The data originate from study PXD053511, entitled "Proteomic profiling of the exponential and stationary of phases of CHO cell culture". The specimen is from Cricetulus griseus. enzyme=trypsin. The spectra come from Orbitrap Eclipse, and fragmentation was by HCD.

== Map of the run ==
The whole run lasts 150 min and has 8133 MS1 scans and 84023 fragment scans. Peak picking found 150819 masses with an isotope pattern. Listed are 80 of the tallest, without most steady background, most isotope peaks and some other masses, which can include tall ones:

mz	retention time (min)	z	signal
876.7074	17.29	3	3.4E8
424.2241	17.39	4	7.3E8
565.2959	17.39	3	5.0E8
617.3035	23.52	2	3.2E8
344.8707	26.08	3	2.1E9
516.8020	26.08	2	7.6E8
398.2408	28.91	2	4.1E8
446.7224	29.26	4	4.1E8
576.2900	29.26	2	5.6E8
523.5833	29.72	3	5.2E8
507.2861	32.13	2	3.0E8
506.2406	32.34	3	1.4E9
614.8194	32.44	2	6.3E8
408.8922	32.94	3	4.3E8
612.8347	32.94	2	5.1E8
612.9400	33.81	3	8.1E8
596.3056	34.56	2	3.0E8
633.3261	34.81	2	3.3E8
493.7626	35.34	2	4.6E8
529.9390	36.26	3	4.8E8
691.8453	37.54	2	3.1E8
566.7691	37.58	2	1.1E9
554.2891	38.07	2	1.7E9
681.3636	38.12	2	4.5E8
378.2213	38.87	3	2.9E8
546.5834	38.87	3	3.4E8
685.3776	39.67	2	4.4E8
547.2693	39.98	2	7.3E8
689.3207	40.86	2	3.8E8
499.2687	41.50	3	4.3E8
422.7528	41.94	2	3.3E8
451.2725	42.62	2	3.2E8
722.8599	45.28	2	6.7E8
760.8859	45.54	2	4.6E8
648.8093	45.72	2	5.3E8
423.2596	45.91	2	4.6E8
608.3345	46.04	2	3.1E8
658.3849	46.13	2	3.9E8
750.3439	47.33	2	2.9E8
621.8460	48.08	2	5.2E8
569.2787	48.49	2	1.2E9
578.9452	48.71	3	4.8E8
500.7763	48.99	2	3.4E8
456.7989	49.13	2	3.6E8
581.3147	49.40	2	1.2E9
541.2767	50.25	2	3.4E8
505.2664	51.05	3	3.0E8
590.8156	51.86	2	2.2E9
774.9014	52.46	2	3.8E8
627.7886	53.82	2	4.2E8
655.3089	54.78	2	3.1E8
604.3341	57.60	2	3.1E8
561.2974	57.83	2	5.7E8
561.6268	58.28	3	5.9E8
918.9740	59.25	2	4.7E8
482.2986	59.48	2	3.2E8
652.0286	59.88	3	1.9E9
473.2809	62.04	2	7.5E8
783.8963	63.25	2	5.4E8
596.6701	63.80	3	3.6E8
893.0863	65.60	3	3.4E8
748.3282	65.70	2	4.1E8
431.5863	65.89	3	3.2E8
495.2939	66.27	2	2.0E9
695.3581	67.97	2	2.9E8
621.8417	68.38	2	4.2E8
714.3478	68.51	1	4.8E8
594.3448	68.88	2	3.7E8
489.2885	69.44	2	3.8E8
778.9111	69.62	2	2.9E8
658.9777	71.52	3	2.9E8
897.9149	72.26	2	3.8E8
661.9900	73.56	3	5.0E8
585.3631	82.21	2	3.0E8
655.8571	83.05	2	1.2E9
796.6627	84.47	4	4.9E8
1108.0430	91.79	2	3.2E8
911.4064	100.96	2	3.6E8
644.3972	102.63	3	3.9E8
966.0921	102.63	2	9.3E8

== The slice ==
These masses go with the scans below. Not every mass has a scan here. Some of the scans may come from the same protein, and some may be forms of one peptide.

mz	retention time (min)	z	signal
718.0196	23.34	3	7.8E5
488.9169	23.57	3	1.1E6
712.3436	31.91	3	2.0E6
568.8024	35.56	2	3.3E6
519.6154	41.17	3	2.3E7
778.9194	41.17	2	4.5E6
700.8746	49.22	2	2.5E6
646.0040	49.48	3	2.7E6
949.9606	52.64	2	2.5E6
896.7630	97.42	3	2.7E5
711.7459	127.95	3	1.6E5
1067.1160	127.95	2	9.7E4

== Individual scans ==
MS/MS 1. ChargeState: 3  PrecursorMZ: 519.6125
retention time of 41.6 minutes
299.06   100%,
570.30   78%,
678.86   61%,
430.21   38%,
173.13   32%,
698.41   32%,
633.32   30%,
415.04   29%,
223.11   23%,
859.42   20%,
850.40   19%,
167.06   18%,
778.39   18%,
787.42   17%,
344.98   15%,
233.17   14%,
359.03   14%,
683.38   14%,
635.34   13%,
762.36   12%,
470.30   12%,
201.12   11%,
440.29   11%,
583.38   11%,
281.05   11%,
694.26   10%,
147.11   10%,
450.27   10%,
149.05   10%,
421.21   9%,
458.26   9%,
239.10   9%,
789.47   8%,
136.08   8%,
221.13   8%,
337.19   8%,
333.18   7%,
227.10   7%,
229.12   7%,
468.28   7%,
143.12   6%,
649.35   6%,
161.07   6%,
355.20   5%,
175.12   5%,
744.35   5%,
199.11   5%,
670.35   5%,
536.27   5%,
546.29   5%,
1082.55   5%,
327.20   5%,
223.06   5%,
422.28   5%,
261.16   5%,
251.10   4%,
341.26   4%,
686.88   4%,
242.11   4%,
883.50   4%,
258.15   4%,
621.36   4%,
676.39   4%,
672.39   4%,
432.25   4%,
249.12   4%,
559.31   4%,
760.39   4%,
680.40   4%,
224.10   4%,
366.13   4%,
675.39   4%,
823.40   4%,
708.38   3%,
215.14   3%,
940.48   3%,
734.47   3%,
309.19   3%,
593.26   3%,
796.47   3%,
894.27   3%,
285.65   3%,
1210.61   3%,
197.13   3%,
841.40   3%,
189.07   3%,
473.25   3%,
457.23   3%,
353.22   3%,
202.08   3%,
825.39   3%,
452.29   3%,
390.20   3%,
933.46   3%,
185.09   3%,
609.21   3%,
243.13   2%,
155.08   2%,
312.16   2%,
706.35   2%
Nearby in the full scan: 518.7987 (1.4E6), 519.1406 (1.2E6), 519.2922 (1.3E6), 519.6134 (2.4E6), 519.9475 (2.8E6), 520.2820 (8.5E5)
Proposed sequence: KLVEIDPESNVGEK [99%]
Protein: Sodium-coupled neutral amino acid transporter 10 isoform X1 (Slc38a10, A0A9J7GF14)
Annotated peaks:
147.11,y1
258.15,y2-H2O
333.18,y3
341.26,b3
421.21,y8-H2O(2+)
430.21,y8(2+)
432.25,y4
452.29,b4-H2O
457.23,int. VEID
470.30,b4
546.29,y5
583.38,b5
633.32,y6
680.40,b6-H2O
698.41,b6
706.35,y13-NH3(2+)
744.35,y7-H2O
762.36,y7
841.40,y8-H2O
859.42,y8
Likely co-fragmented peptide: SYDLTPVDK, 2+, precursor 519.26. Ions: b2 251.10, b3 366.13, y4 458.26, y5 559.31, y6 672.39, y7 787.42

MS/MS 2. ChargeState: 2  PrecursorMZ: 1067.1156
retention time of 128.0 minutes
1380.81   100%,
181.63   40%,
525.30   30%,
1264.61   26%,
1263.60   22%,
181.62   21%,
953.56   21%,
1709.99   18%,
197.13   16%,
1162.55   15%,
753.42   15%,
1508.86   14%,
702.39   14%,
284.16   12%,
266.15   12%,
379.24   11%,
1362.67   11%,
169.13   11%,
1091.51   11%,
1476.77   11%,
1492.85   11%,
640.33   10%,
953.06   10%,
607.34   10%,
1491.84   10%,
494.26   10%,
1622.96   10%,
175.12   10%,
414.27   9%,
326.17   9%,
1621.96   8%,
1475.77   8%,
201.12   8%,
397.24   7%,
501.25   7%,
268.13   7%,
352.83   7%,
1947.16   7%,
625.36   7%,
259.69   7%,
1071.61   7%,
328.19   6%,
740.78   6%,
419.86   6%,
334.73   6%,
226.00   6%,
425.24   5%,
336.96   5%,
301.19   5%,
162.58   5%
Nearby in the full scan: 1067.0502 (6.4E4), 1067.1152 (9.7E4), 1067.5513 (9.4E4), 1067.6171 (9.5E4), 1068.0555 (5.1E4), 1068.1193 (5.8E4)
Proposed sequence: DIPVSLQPVLDTLLQLSGPK [90%]
Protein: WD repeat-containing protein 81 (Wdr81, A0A9J7GD94)
Annotated peaks:
201.12,a2
284.16,y3-NH3
301.19,y3
326.17,b3
328.19,int. VLD
397.24,a4
425.24,b4
494.26,b5-H2O
525.30,int. PVSLQ
607.34,b6-H2O
625.36,b6
753.42,b7
953.06,y18(2+)
953.56,y18(2+) 13C
1071.61,y10
1380.81,y13
1491.84,y14-NH3
1492.85,y14-NH3 13C
1508.86,y14
1621.96,y15
1622.96,y15 13C

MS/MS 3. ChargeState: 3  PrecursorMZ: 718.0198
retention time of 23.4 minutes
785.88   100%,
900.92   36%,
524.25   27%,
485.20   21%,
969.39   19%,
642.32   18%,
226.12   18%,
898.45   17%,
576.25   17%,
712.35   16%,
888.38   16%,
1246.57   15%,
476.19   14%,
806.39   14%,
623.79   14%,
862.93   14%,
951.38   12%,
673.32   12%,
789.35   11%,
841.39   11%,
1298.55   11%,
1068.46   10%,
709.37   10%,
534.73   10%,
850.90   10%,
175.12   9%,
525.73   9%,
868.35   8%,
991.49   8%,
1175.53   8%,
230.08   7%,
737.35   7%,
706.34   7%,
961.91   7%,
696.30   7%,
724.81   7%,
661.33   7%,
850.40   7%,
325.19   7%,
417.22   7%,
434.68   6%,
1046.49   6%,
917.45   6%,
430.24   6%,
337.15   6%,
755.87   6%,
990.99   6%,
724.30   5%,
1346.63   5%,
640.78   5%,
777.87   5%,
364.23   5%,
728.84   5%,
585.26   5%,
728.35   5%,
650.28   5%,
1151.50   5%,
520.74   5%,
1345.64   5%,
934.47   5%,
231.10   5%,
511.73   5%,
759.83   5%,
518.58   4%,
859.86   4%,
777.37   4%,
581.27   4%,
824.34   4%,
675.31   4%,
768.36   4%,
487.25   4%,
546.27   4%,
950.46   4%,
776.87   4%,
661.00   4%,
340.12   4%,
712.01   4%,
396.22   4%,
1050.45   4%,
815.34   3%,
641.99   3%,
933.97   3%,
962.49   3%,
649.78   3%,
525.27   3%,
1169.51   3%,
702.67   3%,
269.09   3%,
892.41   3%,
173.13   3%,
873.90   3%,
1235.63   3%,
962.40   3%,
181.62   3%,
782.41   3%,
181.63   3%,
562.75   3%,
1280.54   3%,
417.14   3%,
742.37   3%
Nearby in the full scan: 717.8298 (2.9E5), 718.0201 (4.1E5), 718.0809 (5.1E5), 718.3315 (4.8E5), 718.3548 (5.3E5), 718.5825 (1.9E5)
Proposed sequence: GNGGAAIEETNKRPDPDSAPR [90%]
Protein: Sodium-coupled neutral amino acid transporter 10 isoform X1 (Slc38a10, A0A9J7GF14)
Annotated peaks:
175.12,y1
269.09,b4-NH3
340.12,b5-NH3
430.24,y4
641.99,y18(3+)
642.32,y6
661.00,y19(3+)
661.33,y19(3+) 13C
712.01,parent-H2O(3+)
712.35,parent-NH3(3+)
755.87,b15(2+)
806.39,y14(2+)
862.93,y15(2+)
898.45,y16(2+)
933.97,y17(2+)
934.47,y17(2+) 13C
990.99,y19(2+)
991.49,y19(2+) 13C

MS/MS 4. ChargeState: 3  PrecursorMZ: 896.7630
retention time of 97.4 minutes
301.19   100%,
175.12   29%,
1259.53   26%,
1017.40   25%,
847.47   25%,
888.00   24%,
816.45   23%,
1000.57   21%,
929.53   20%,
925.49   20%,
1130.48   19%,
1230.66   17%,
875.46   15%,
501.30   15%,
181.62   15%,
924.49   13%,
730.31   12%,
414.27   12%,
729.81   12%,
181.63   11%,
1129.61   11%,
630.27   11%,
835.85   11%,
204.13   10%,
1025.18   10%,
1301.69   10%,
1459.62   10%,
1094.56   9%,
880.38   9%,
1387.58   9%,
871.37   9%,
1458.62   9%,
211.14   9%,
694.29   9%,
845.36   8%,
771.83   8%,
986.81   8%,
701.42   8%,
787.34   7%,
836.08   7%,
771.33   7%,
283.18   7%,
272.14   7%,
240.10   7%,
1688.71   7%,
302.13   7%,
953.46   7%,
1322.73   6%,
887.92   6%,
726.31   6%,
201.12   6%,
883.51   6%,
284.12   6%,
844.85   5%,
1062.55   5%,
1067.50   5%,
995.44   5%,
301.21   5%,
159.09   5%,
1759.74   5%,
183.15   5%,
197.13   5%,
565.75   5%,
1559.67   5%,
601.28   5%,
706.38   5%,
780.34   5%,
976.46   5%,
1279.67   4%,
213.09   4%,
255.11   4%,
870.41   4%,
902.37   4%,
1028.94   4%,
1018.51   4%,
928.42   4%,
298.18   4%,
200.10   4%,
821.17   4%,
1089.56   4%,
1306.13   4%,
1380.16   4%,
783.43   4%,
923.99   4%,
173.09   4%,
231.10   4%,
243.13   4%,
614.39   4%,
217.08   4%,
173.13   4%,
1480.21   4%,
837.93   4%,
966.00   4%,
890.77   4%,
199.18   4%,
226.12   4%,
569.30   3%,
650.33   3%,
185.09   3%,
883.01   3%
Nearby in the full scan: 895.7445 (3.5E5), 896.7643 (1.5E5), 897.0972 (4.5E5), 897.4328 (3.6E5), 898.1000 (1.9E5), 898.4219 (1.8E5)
Proposed sequence: DRPMTGEDDLEQATEALDSISLPGK [99%]
Protein: WD repeat-containing protein 81 (Wdr81, A0A9J7GD94)
Annotated peaks:
173.09,int. AT
173.13,int. SI-CO
183.15,int. LP-CO
200.10,int. QA
201.12,int. SI
204.13,y2
211.14,int. LP
213.09,int. TE-H2O
231.10,int. TE
243.13,int. LE
255.11,b2-NH3
272.14,b2
283.18,y3-H2O
284.12,int. ATE-H2O
298.18,int. SLP
301.19,y3
302.13,int. ATE
414.27,y4
501.30,y5
565.75,b10(2+)
601.28,b5
614.39,y6
630.27,b11(2+)
694.29,b12(2+)
701.42,y7
706.38,y14-H2O(2+)
729.81,b13(2+)
730.31,b13(2+) 13C
771.33,b14-H2O(2+)
771.83,b14-NH3(2+)
780.34,b14(2+)
787.34,b7
816.45,y8
835.85,b15-H2O(2+)
844.85,b15(2+)
845.36,b15(2+) 13C
871.37,b16-H2O(2+)
880.38,b16(2+)
902.37,b8
929.53,y9
1000.57,y10
1017.40,b9
1028.94,b19-H2O(2+)
1129.61,y11
1130.48,b10
1230.66,y12
1259.53,b11
1301.69,y13
1387.58,b12
1458.62,b13
1459.62,b13 13C
1559.67,b14
1688.71,b15
1759.74,b16

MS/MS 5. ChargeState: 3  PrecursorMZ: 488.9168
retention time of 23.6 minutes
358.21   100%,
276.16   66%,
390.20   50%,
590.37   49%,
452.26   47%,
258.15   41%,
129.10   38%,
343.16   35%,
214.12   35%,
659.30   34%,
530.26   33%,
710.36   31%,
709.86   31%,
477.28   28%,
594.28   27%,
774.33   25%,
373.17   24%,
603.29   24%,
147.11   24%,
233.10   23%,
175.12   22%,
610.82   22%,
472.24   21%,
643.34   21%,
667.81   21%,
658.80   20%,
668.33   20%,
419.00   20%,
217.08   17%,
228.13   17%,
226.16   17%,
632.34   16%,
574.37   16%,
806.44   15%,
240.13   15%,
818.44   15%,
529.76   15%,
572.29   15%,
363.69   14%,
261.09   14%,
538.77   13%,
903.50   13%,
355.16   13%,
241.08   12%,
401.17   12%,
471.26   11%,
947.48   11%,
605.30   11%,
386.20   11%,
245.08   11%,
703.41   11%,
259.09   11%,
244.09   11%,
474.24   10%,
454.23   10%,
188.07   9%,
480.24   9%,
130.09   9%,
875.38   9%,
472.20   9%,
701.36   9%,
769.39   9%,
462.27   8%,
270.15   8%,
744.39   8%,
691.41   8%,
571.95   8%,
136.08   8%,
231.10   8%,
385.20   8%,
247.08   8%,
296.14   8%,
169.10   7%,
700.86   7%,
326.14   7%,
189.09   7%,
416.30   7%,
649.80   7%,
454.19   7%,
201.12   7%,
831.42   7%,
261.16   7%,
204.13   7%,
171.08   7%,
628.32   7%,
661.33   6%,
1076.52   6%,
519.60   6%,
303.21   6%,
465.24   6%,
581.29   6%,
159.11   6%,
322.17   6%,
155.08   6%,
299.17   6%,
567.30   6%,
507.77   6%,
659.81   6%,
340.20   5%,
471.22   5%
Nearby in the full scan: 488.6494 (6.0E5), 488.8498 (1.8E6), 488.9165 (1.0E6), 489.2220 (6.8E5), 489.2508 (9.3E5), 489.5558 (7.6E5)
Proposed sequence: KPPPGLTDEGDPGGK [99%]
Protein: Sodium-coupled neutral amino acid transporter 10 isoform X1 (Slc38a10, A0A9J7GF14)
Annotated peaks:
129.10,y1-H2O
130.09,y1-NH3
147.11,y1
204.13,y2
226.16,b2
261.16,y3
340.20,y4-H2O
358.21,y4
462.27,int. PPPGL
477.28,b5
530.26,y6
581.29,int. PPGLTD
590.37,b6
594.28,b12-NH3(2+)
659.30,y7
659.81,b14(2+)
691.41,b7
774.33,y8
806.44,b8
875.38,y9
Likely co-fragmented peptide: MEEEEDESALKR, 3+, precursor 489.22. Ions: y1 175.12, b2 261.09, y2 303.21, y3 416.30, y5 574.37, y6 703.41, y7 818.44, y8 947.48, y9 1076.52

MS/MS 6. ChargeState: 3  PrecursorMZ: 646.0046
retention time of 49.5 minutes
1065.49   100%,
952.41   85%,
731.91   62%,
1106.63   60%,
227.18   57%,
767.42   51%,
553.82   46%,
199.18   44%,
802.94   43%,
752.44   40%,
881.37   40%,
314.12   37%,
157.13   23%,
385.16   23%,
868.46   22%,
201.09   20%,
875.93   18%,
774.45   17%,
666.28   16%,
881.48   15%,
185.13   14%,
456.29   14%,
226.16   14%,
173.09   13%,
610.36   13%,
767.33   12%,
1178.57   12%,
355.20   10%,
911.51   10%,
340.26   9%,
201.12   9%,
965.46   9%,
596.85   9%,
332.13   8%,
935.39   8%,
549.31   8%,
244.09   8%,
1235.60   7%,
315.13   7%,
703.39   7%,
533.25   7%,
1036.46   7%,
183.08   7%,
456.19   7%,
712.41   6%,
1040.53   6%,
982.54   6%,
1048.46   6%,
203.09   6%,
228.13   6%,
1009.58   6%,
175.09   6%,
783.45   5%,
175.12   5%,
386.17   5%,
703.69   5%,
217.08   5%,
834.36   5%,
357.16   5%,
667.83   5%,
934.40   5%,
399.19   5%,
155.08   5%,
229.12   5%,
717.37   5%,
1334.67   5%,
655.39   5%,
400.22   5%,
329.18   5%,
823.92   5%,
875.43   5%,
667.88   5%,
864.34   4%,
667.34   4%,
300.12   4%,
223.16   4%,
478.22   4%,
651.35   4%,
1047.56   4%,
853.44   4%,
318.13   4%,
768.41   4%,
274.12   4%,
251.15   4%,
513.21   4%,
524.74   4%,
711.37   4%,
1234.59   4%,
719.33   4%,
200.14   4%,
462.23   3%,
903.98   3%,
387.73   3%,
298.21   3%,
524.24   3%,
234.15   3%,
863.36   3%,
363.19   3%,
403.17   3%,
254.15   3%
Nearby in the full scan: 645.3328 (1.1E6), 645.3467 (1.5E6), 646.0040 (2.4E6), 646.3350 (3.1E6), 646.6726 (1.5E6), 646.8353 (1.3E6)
Proposed sequence: EAMAAGADIPKEPAQPLAR [99%]
Protein: Sodium-coupled neutral amino acid transporter 10 isoform X1 (Slc38a10, A0A9J7GF14)
Annotated peaks:
157.13,int. LA-CO
173.09,a2
175.09,int. AM-CO
175.12,y1
183.08,b2-H2O
185.13,int. LA
201.09,b2
201.12,int. DI-CO
203.09,int. AM
226.16,int. PK
229.12,int. DI
244.09,int. GAD
274.12,int. AMA
314.12,b3-H2O
315.13,int. AGAD
332.13,b3
355.20,int. PKE
385.16,b4-H2O
403.17,b4
456.19,b5-H2O
456.29,y4
513.21,b6-H2O
553.82,y10(2+)
610.36,y11(2+)
651.35,int. PKEPAQ
655.39,y6
667.88,y12(2+)
703.39,y13(2+)
731.91,y14(2+)
752.44,y7
767.42,y15(2+)
802.94,y16(2+)
868.46,y17(2+)
881.48,y8
903.98,y18(2+)
1009.58,y9
1106.63,y10
Likely co-fragmented peptide: ILIANTGMDTDK, 2+, precursor 646.34. Ions: b2 227.18, b3 340.26, y3 363.19, y4 478.22, y6 666.28, y7 767.33, y8 881.37, y9 952.41, y10 1065.49, y11 1178.57

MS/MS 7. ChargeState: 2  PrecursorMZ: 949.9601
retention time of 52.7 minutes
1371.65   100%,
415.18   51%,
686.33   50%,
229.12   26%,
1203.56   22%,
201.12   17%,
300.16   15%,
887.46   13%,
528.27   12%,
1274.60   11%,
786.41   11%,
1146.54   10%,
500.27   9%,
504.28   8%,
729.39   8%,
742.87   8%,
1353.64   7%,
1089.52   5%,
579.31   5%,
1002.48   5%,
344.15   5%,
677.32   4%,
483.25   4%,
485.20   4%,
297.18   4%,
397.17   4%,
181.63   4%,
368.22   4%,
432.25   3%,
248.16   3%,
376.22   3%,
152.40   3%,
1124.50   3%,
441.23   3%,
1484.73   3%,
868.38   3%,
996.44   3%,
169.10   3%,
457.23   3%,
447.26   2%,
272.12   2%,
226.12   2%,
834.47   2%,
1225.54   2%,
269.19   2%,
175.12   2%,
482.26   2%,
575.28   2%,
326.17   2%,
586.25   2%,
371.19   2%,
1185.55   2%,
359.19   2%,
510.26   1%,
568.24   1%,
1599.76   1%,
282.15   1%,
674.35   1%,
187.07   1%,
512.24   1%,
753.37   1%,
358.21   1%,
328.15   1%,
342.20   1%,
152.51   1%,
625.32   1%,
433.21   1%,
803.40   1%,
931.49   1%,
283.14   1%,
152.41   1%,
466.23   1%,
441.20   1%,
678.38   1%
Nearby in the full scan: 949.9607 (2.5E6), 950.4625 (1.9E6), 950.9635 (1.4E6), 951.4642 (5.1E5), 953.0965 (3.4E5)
Proposed sequence: DLADLPAGGSDTGPQGAQTK [99%]
Protein: Sodium-coupled neutral amino acid transporter 10 isoform X1 (Slc38a10, A0A9J7GF14)
Annotated peaks:
169.10,int. PA
187.07,int. AD
201.12,a2
226.12,int. PQ
229.12,b2
248.16,y2
282.15,b3-H2O
283.14,int. GPQ
300.16,b3
326.17,int. DLP
358.21,y3-H2O
359.19,y3-NH3
376.22,y3
397.17,b4-H2O
415.18,b4
447.26,y4
485.20,int. PAGGSD
500.27,a5
504.28,y5
510.26,b5-H2O
528.27,b5
625.32,b6
677.32,y15-H2O(2+)
686.33,y15(2+)
729.39,y7
742.87,y16(2+)
753.37,b8
786.41,y8
887.46,y9
1002.48,y10
1089.52,y11
1146.54,y12
1185.55,y13-H2O
1203.56,y13
1274.60,y14
1353.64,y15-H2O
1371.65,y15
1484.73,y16
1599.76,y17

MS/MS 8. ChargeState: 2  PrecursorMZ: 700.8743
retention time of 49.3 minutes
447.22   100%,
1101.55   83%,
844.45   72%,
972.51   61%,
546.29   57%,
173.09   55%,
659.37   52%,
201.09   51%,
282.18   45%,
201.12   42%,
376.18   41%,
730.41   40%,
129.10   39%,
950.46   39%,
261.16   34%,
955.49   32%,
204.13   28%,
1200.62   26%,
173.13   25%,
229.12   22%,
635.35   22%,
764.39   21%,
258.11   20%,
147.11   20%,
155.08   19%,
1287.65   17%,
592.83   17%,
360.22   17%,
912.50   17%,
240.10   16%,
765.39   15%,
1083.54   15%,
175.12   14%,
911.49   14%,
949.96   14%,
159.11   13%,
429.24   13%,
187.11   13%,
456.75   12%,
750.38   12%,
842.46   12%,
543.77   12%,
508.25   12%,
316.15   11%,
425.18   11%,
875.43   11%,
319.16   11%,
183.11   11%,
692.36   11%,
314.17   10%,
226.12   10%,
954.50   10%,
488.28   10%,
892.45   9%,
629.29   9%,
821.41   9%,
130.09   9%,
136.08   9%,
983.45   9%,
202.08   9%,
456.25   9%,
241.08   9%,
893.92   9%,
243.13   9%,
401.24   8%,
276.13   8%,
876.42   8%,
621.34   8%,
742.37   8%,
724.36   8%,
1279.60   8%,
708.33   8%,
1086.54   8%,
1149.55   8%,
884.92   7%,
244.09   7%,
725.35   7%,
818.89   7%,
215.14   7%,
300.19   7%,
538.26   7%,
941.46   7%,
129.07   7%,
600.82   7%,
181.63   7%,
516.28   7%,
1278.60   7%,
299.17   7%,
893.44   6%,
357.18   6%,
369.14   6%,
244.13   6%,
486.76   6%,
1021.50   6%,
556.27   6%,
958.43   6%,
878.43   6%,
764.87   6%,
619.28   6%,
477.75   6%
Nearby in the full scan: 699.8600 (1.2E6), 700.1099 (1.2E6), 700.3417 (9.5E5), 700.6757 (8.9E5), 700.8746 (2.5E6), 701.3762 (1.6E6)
Proposed sequence: LSVEQNALVAGDGK [99%]
Protein: Sodium-coupled neutral amino acid transporter 10 isoform X1 (Slc38a10, A0A9J7GF14)
Annotated peaks:
129.07,int. AG
129.10,y1-H2O
130.09,y1-NH3
147.11,y1
173.13,a2
183.11,b2-H2O
187.11,y2-NH3
201.12,b2
204.13,y2
229.12,int. VE
240.10,int. EQ-H2O
244.09,int. AGD
258.11,int. EQ
282.18,b3-H2O
299.17,int. NAL
300.19,b3
316.15,int. SVE
319.16,y3
357.18,int. VEQ
376.18,y4
401.24,a4
429.24,b4
447.22,y5
477.75,y10-H2O(2+)
486.76,y10(2+)
546.29,y6
600.82,y12(2+)
659.37,y7
692.36,parent-NH3(2+)
724.36,b7-H2O
725.35,b7-NH3
730.41,y8
742.37,b7
844.45,y9
954.50,y10-H2O
955.49,y10-NH3
972.51,y10
1083.54,y11-H2O
1101.55,y11
1200.62,y12
1287.65,y13

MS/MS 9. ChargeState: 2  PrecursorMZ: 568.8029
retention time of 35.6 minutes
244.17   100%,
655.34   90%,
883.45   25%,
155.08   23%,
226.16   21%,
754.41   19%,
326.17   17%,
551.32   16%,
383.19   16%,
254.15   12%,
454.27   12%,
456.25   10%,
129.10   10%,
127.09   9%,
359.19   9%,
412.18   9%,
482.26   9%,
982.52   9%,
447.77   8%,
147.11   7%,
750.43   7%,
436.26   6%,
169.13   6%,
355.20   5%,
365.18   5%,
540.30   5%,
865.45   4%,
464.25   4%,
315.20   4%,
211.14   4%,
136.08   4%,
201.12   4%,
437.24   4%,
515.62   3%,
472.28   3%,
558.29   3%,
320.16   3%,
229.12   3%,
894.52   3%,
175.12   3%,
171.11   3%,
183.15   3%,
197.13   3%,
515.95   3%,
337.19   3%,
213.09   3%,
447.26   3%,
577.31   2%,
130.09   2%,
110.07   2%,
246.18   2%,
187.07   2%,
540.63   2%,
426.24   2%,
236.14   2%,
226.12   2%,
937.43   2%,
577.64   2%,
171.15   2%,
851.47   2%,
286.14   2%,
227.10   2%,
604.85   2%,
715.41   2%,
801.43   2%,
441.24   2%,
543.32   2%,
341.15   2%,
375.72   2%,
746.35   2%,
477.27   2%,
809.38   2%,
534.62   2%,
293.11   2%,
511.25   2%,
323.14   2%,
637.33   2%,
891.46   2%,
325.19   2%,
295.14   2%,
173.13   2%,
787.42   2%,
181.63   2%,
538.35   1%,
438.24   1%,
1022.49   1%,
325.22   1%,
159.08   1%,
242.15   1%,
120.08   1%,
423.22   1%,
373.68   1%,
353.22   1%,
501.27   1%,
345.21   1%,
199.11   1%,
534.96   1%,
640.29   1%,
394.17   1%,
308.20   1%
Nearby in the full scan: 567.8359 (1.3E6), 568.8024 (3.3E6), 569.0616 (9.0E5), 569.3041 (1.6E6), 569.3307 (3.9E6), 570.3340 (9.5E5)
Proposed sequence: GPVEVPGGEAPK [99%]
Protein: Sodium-coupled neutral amino acid transporter 10 isoform X1 (Slc38a10, A0A9J7GF14)
Annotated peaks:
127.09,a2
129.10,y1-H2O
130.09,y1-NH3
147.11,y1
155.08,b2
159.08,int. GE-CO
169.13,int. PV-CO
187.07,int. GE
197.13,int. PV
201.12,int. VE-CO
226.16,a3
229.12,int. VE
236.14,b3-H2O
244.17,y2
254.15,b3
315.20,y3
326.17,int. PVE
341.15,int. PGGE
355.20,a4
365.18,b4-H2O
383.19,b4
412.18,int. PGGEA
454.27,a5
464.25,b5-H2O
482.26,b5
501.27,y5
540.30,y11(2+)
558.29,y6
637.33,y7-H2O
655.34,y7
754.41,y8
865.45,y9-H2O
883.45,y9
982.52,y10

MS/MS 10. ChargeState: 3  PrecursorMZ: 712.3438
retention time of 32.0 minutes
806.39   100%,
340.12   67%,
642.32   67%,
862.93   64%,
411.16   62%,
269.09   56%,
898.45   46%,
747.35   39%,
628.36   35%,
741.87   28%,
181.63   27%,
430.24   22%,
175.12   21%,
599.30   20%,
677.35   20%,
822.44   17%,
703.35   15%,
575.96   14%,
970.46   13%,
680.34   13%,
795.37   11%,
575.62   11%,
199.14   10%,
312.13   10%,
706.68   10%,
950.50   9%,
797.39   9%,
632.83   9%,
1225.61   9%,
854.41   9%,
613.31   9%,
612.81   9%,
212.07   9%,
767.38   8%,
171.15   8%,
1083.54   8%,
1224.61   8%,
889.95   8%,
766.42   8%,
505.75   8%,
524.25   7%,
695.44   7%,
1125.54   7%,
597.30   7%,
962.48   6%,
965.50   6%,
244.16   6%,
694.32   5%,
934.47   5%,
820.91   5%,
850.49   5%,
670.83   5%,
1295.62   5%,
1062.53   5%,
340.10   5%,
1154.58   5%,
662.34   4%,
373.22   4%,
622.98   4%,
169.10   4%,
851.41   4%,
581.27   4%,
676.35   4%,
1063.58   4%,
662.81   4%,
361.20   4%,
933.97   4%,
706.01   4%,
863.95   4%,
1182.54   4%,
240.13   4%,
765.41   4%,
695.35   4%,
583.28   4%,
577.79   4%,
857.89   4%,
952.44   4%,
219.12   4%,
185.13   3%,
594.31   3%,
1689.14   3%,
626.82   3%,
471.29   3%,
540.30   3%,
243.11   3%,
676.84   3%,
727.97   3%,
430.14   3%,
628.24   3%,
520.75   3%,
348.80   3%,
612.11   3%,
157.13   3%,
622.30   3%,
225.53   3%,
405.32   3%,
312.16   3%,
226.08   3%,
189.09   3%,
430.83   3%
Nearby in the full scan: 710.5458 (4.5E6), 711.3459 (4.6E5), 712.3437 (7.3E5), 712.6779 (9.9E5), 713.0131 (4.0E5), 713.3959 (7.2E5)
Compared with scan 3, the neutral mass is about 17.03 Da lighter. The peaks in common include that scan's y1, y4, y6, y14(2+), y15(2+), y16(2+) and y17(2+). Moved by the same mass, divided by the ion's charge: that scan's b15(2+) to 747.35.
Proposed sequence: GN[Ammonia-loss]GGAAIEETNKRPDPDSAPR [70%]; else something else [30%]
Protein: Sodium-coupled neutral amino acid transporter 10 isoform X1 (Slc38a10, A0A9J7GF14), if the peptide is right
Annotated peaks:
157.13,int. AI-CO
169.10,int. AP
175.12,y1
185.13,int. AI
212.07,b3
269.09,b4
312.13,a5
340.12,b5
411.16,b6
430.24,y4
505.75,y9(2+)
524.25,b7
626.82,y11(2+)
642.32,y6
677.35,y12(2+)
741.87,y13(2+)
747.35,b15(2+)
797.39,y14-H2O(2+)
806.39,y14(2+)
862.93,y15(2+)
889.95,y16-NH3(2+)
898.45,y16(2+)
933.97,y17(2+)
934.47,y17(2+) 13C
962.48,y18(2+)

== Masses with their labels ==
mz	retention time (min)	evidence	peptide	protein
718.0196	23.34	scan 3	GNGGAAIEETNKRPDPDSAPR	Slc38a10
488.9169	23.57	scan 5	KPPPGLTDEGDPGGK	Slc38a10
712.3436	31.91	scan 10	GN[Ammonia-loss]GGAAIEETNKRPDPDSAPR (uncertain)	Slc38a10, if the peptide is right
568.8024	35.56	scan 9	GPVEVPGGEAPK	Slc38a10
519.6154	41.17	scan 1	KLVEIDPESNVGEK	Slc38a10
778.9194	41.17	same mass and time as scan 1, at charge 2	KLVEIDPESNVGEK	Slc38a10
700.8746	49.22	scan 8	LSVEQNALVAGDGK	Slc38a10
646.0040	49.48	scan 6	EAMAAGADIPKEPAQPLAR	Slc38a10
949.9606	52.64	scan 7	DLADLPAGGSDTGPQGAQTK	Slc38a10
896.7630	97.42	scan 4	DRPMTGEDDLEQATEALDSISLPGK	Wdr81
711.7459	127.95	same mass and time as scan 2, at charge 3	DIPVSLQPVLDTLLQLSGPK	Wdr81
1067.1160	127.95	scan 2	DIPVSLQPVLDTLLQLSGPK	Wdr81

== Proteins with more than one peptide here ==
- Scans 1, 3, 5, 6, 7, 8 and 9: 7 peptides of Sodium-coupled neutral amino acid transporter 10 isoform X1 (Slc38a10, A0A9J7GF14). These scans cover residues 466-477, 526-540, 610-623, 635-648, 808-827, 896-914 and 983-1003 of its 1099 residues. Scan 10 may belong here too.
- Scans 2 and 4: 2 peptides of WD repeat-containing protein 81 (Wdr81, A0A9J7GD94). These scans cover residues 645-669 and 809-828 of its 1945 residues.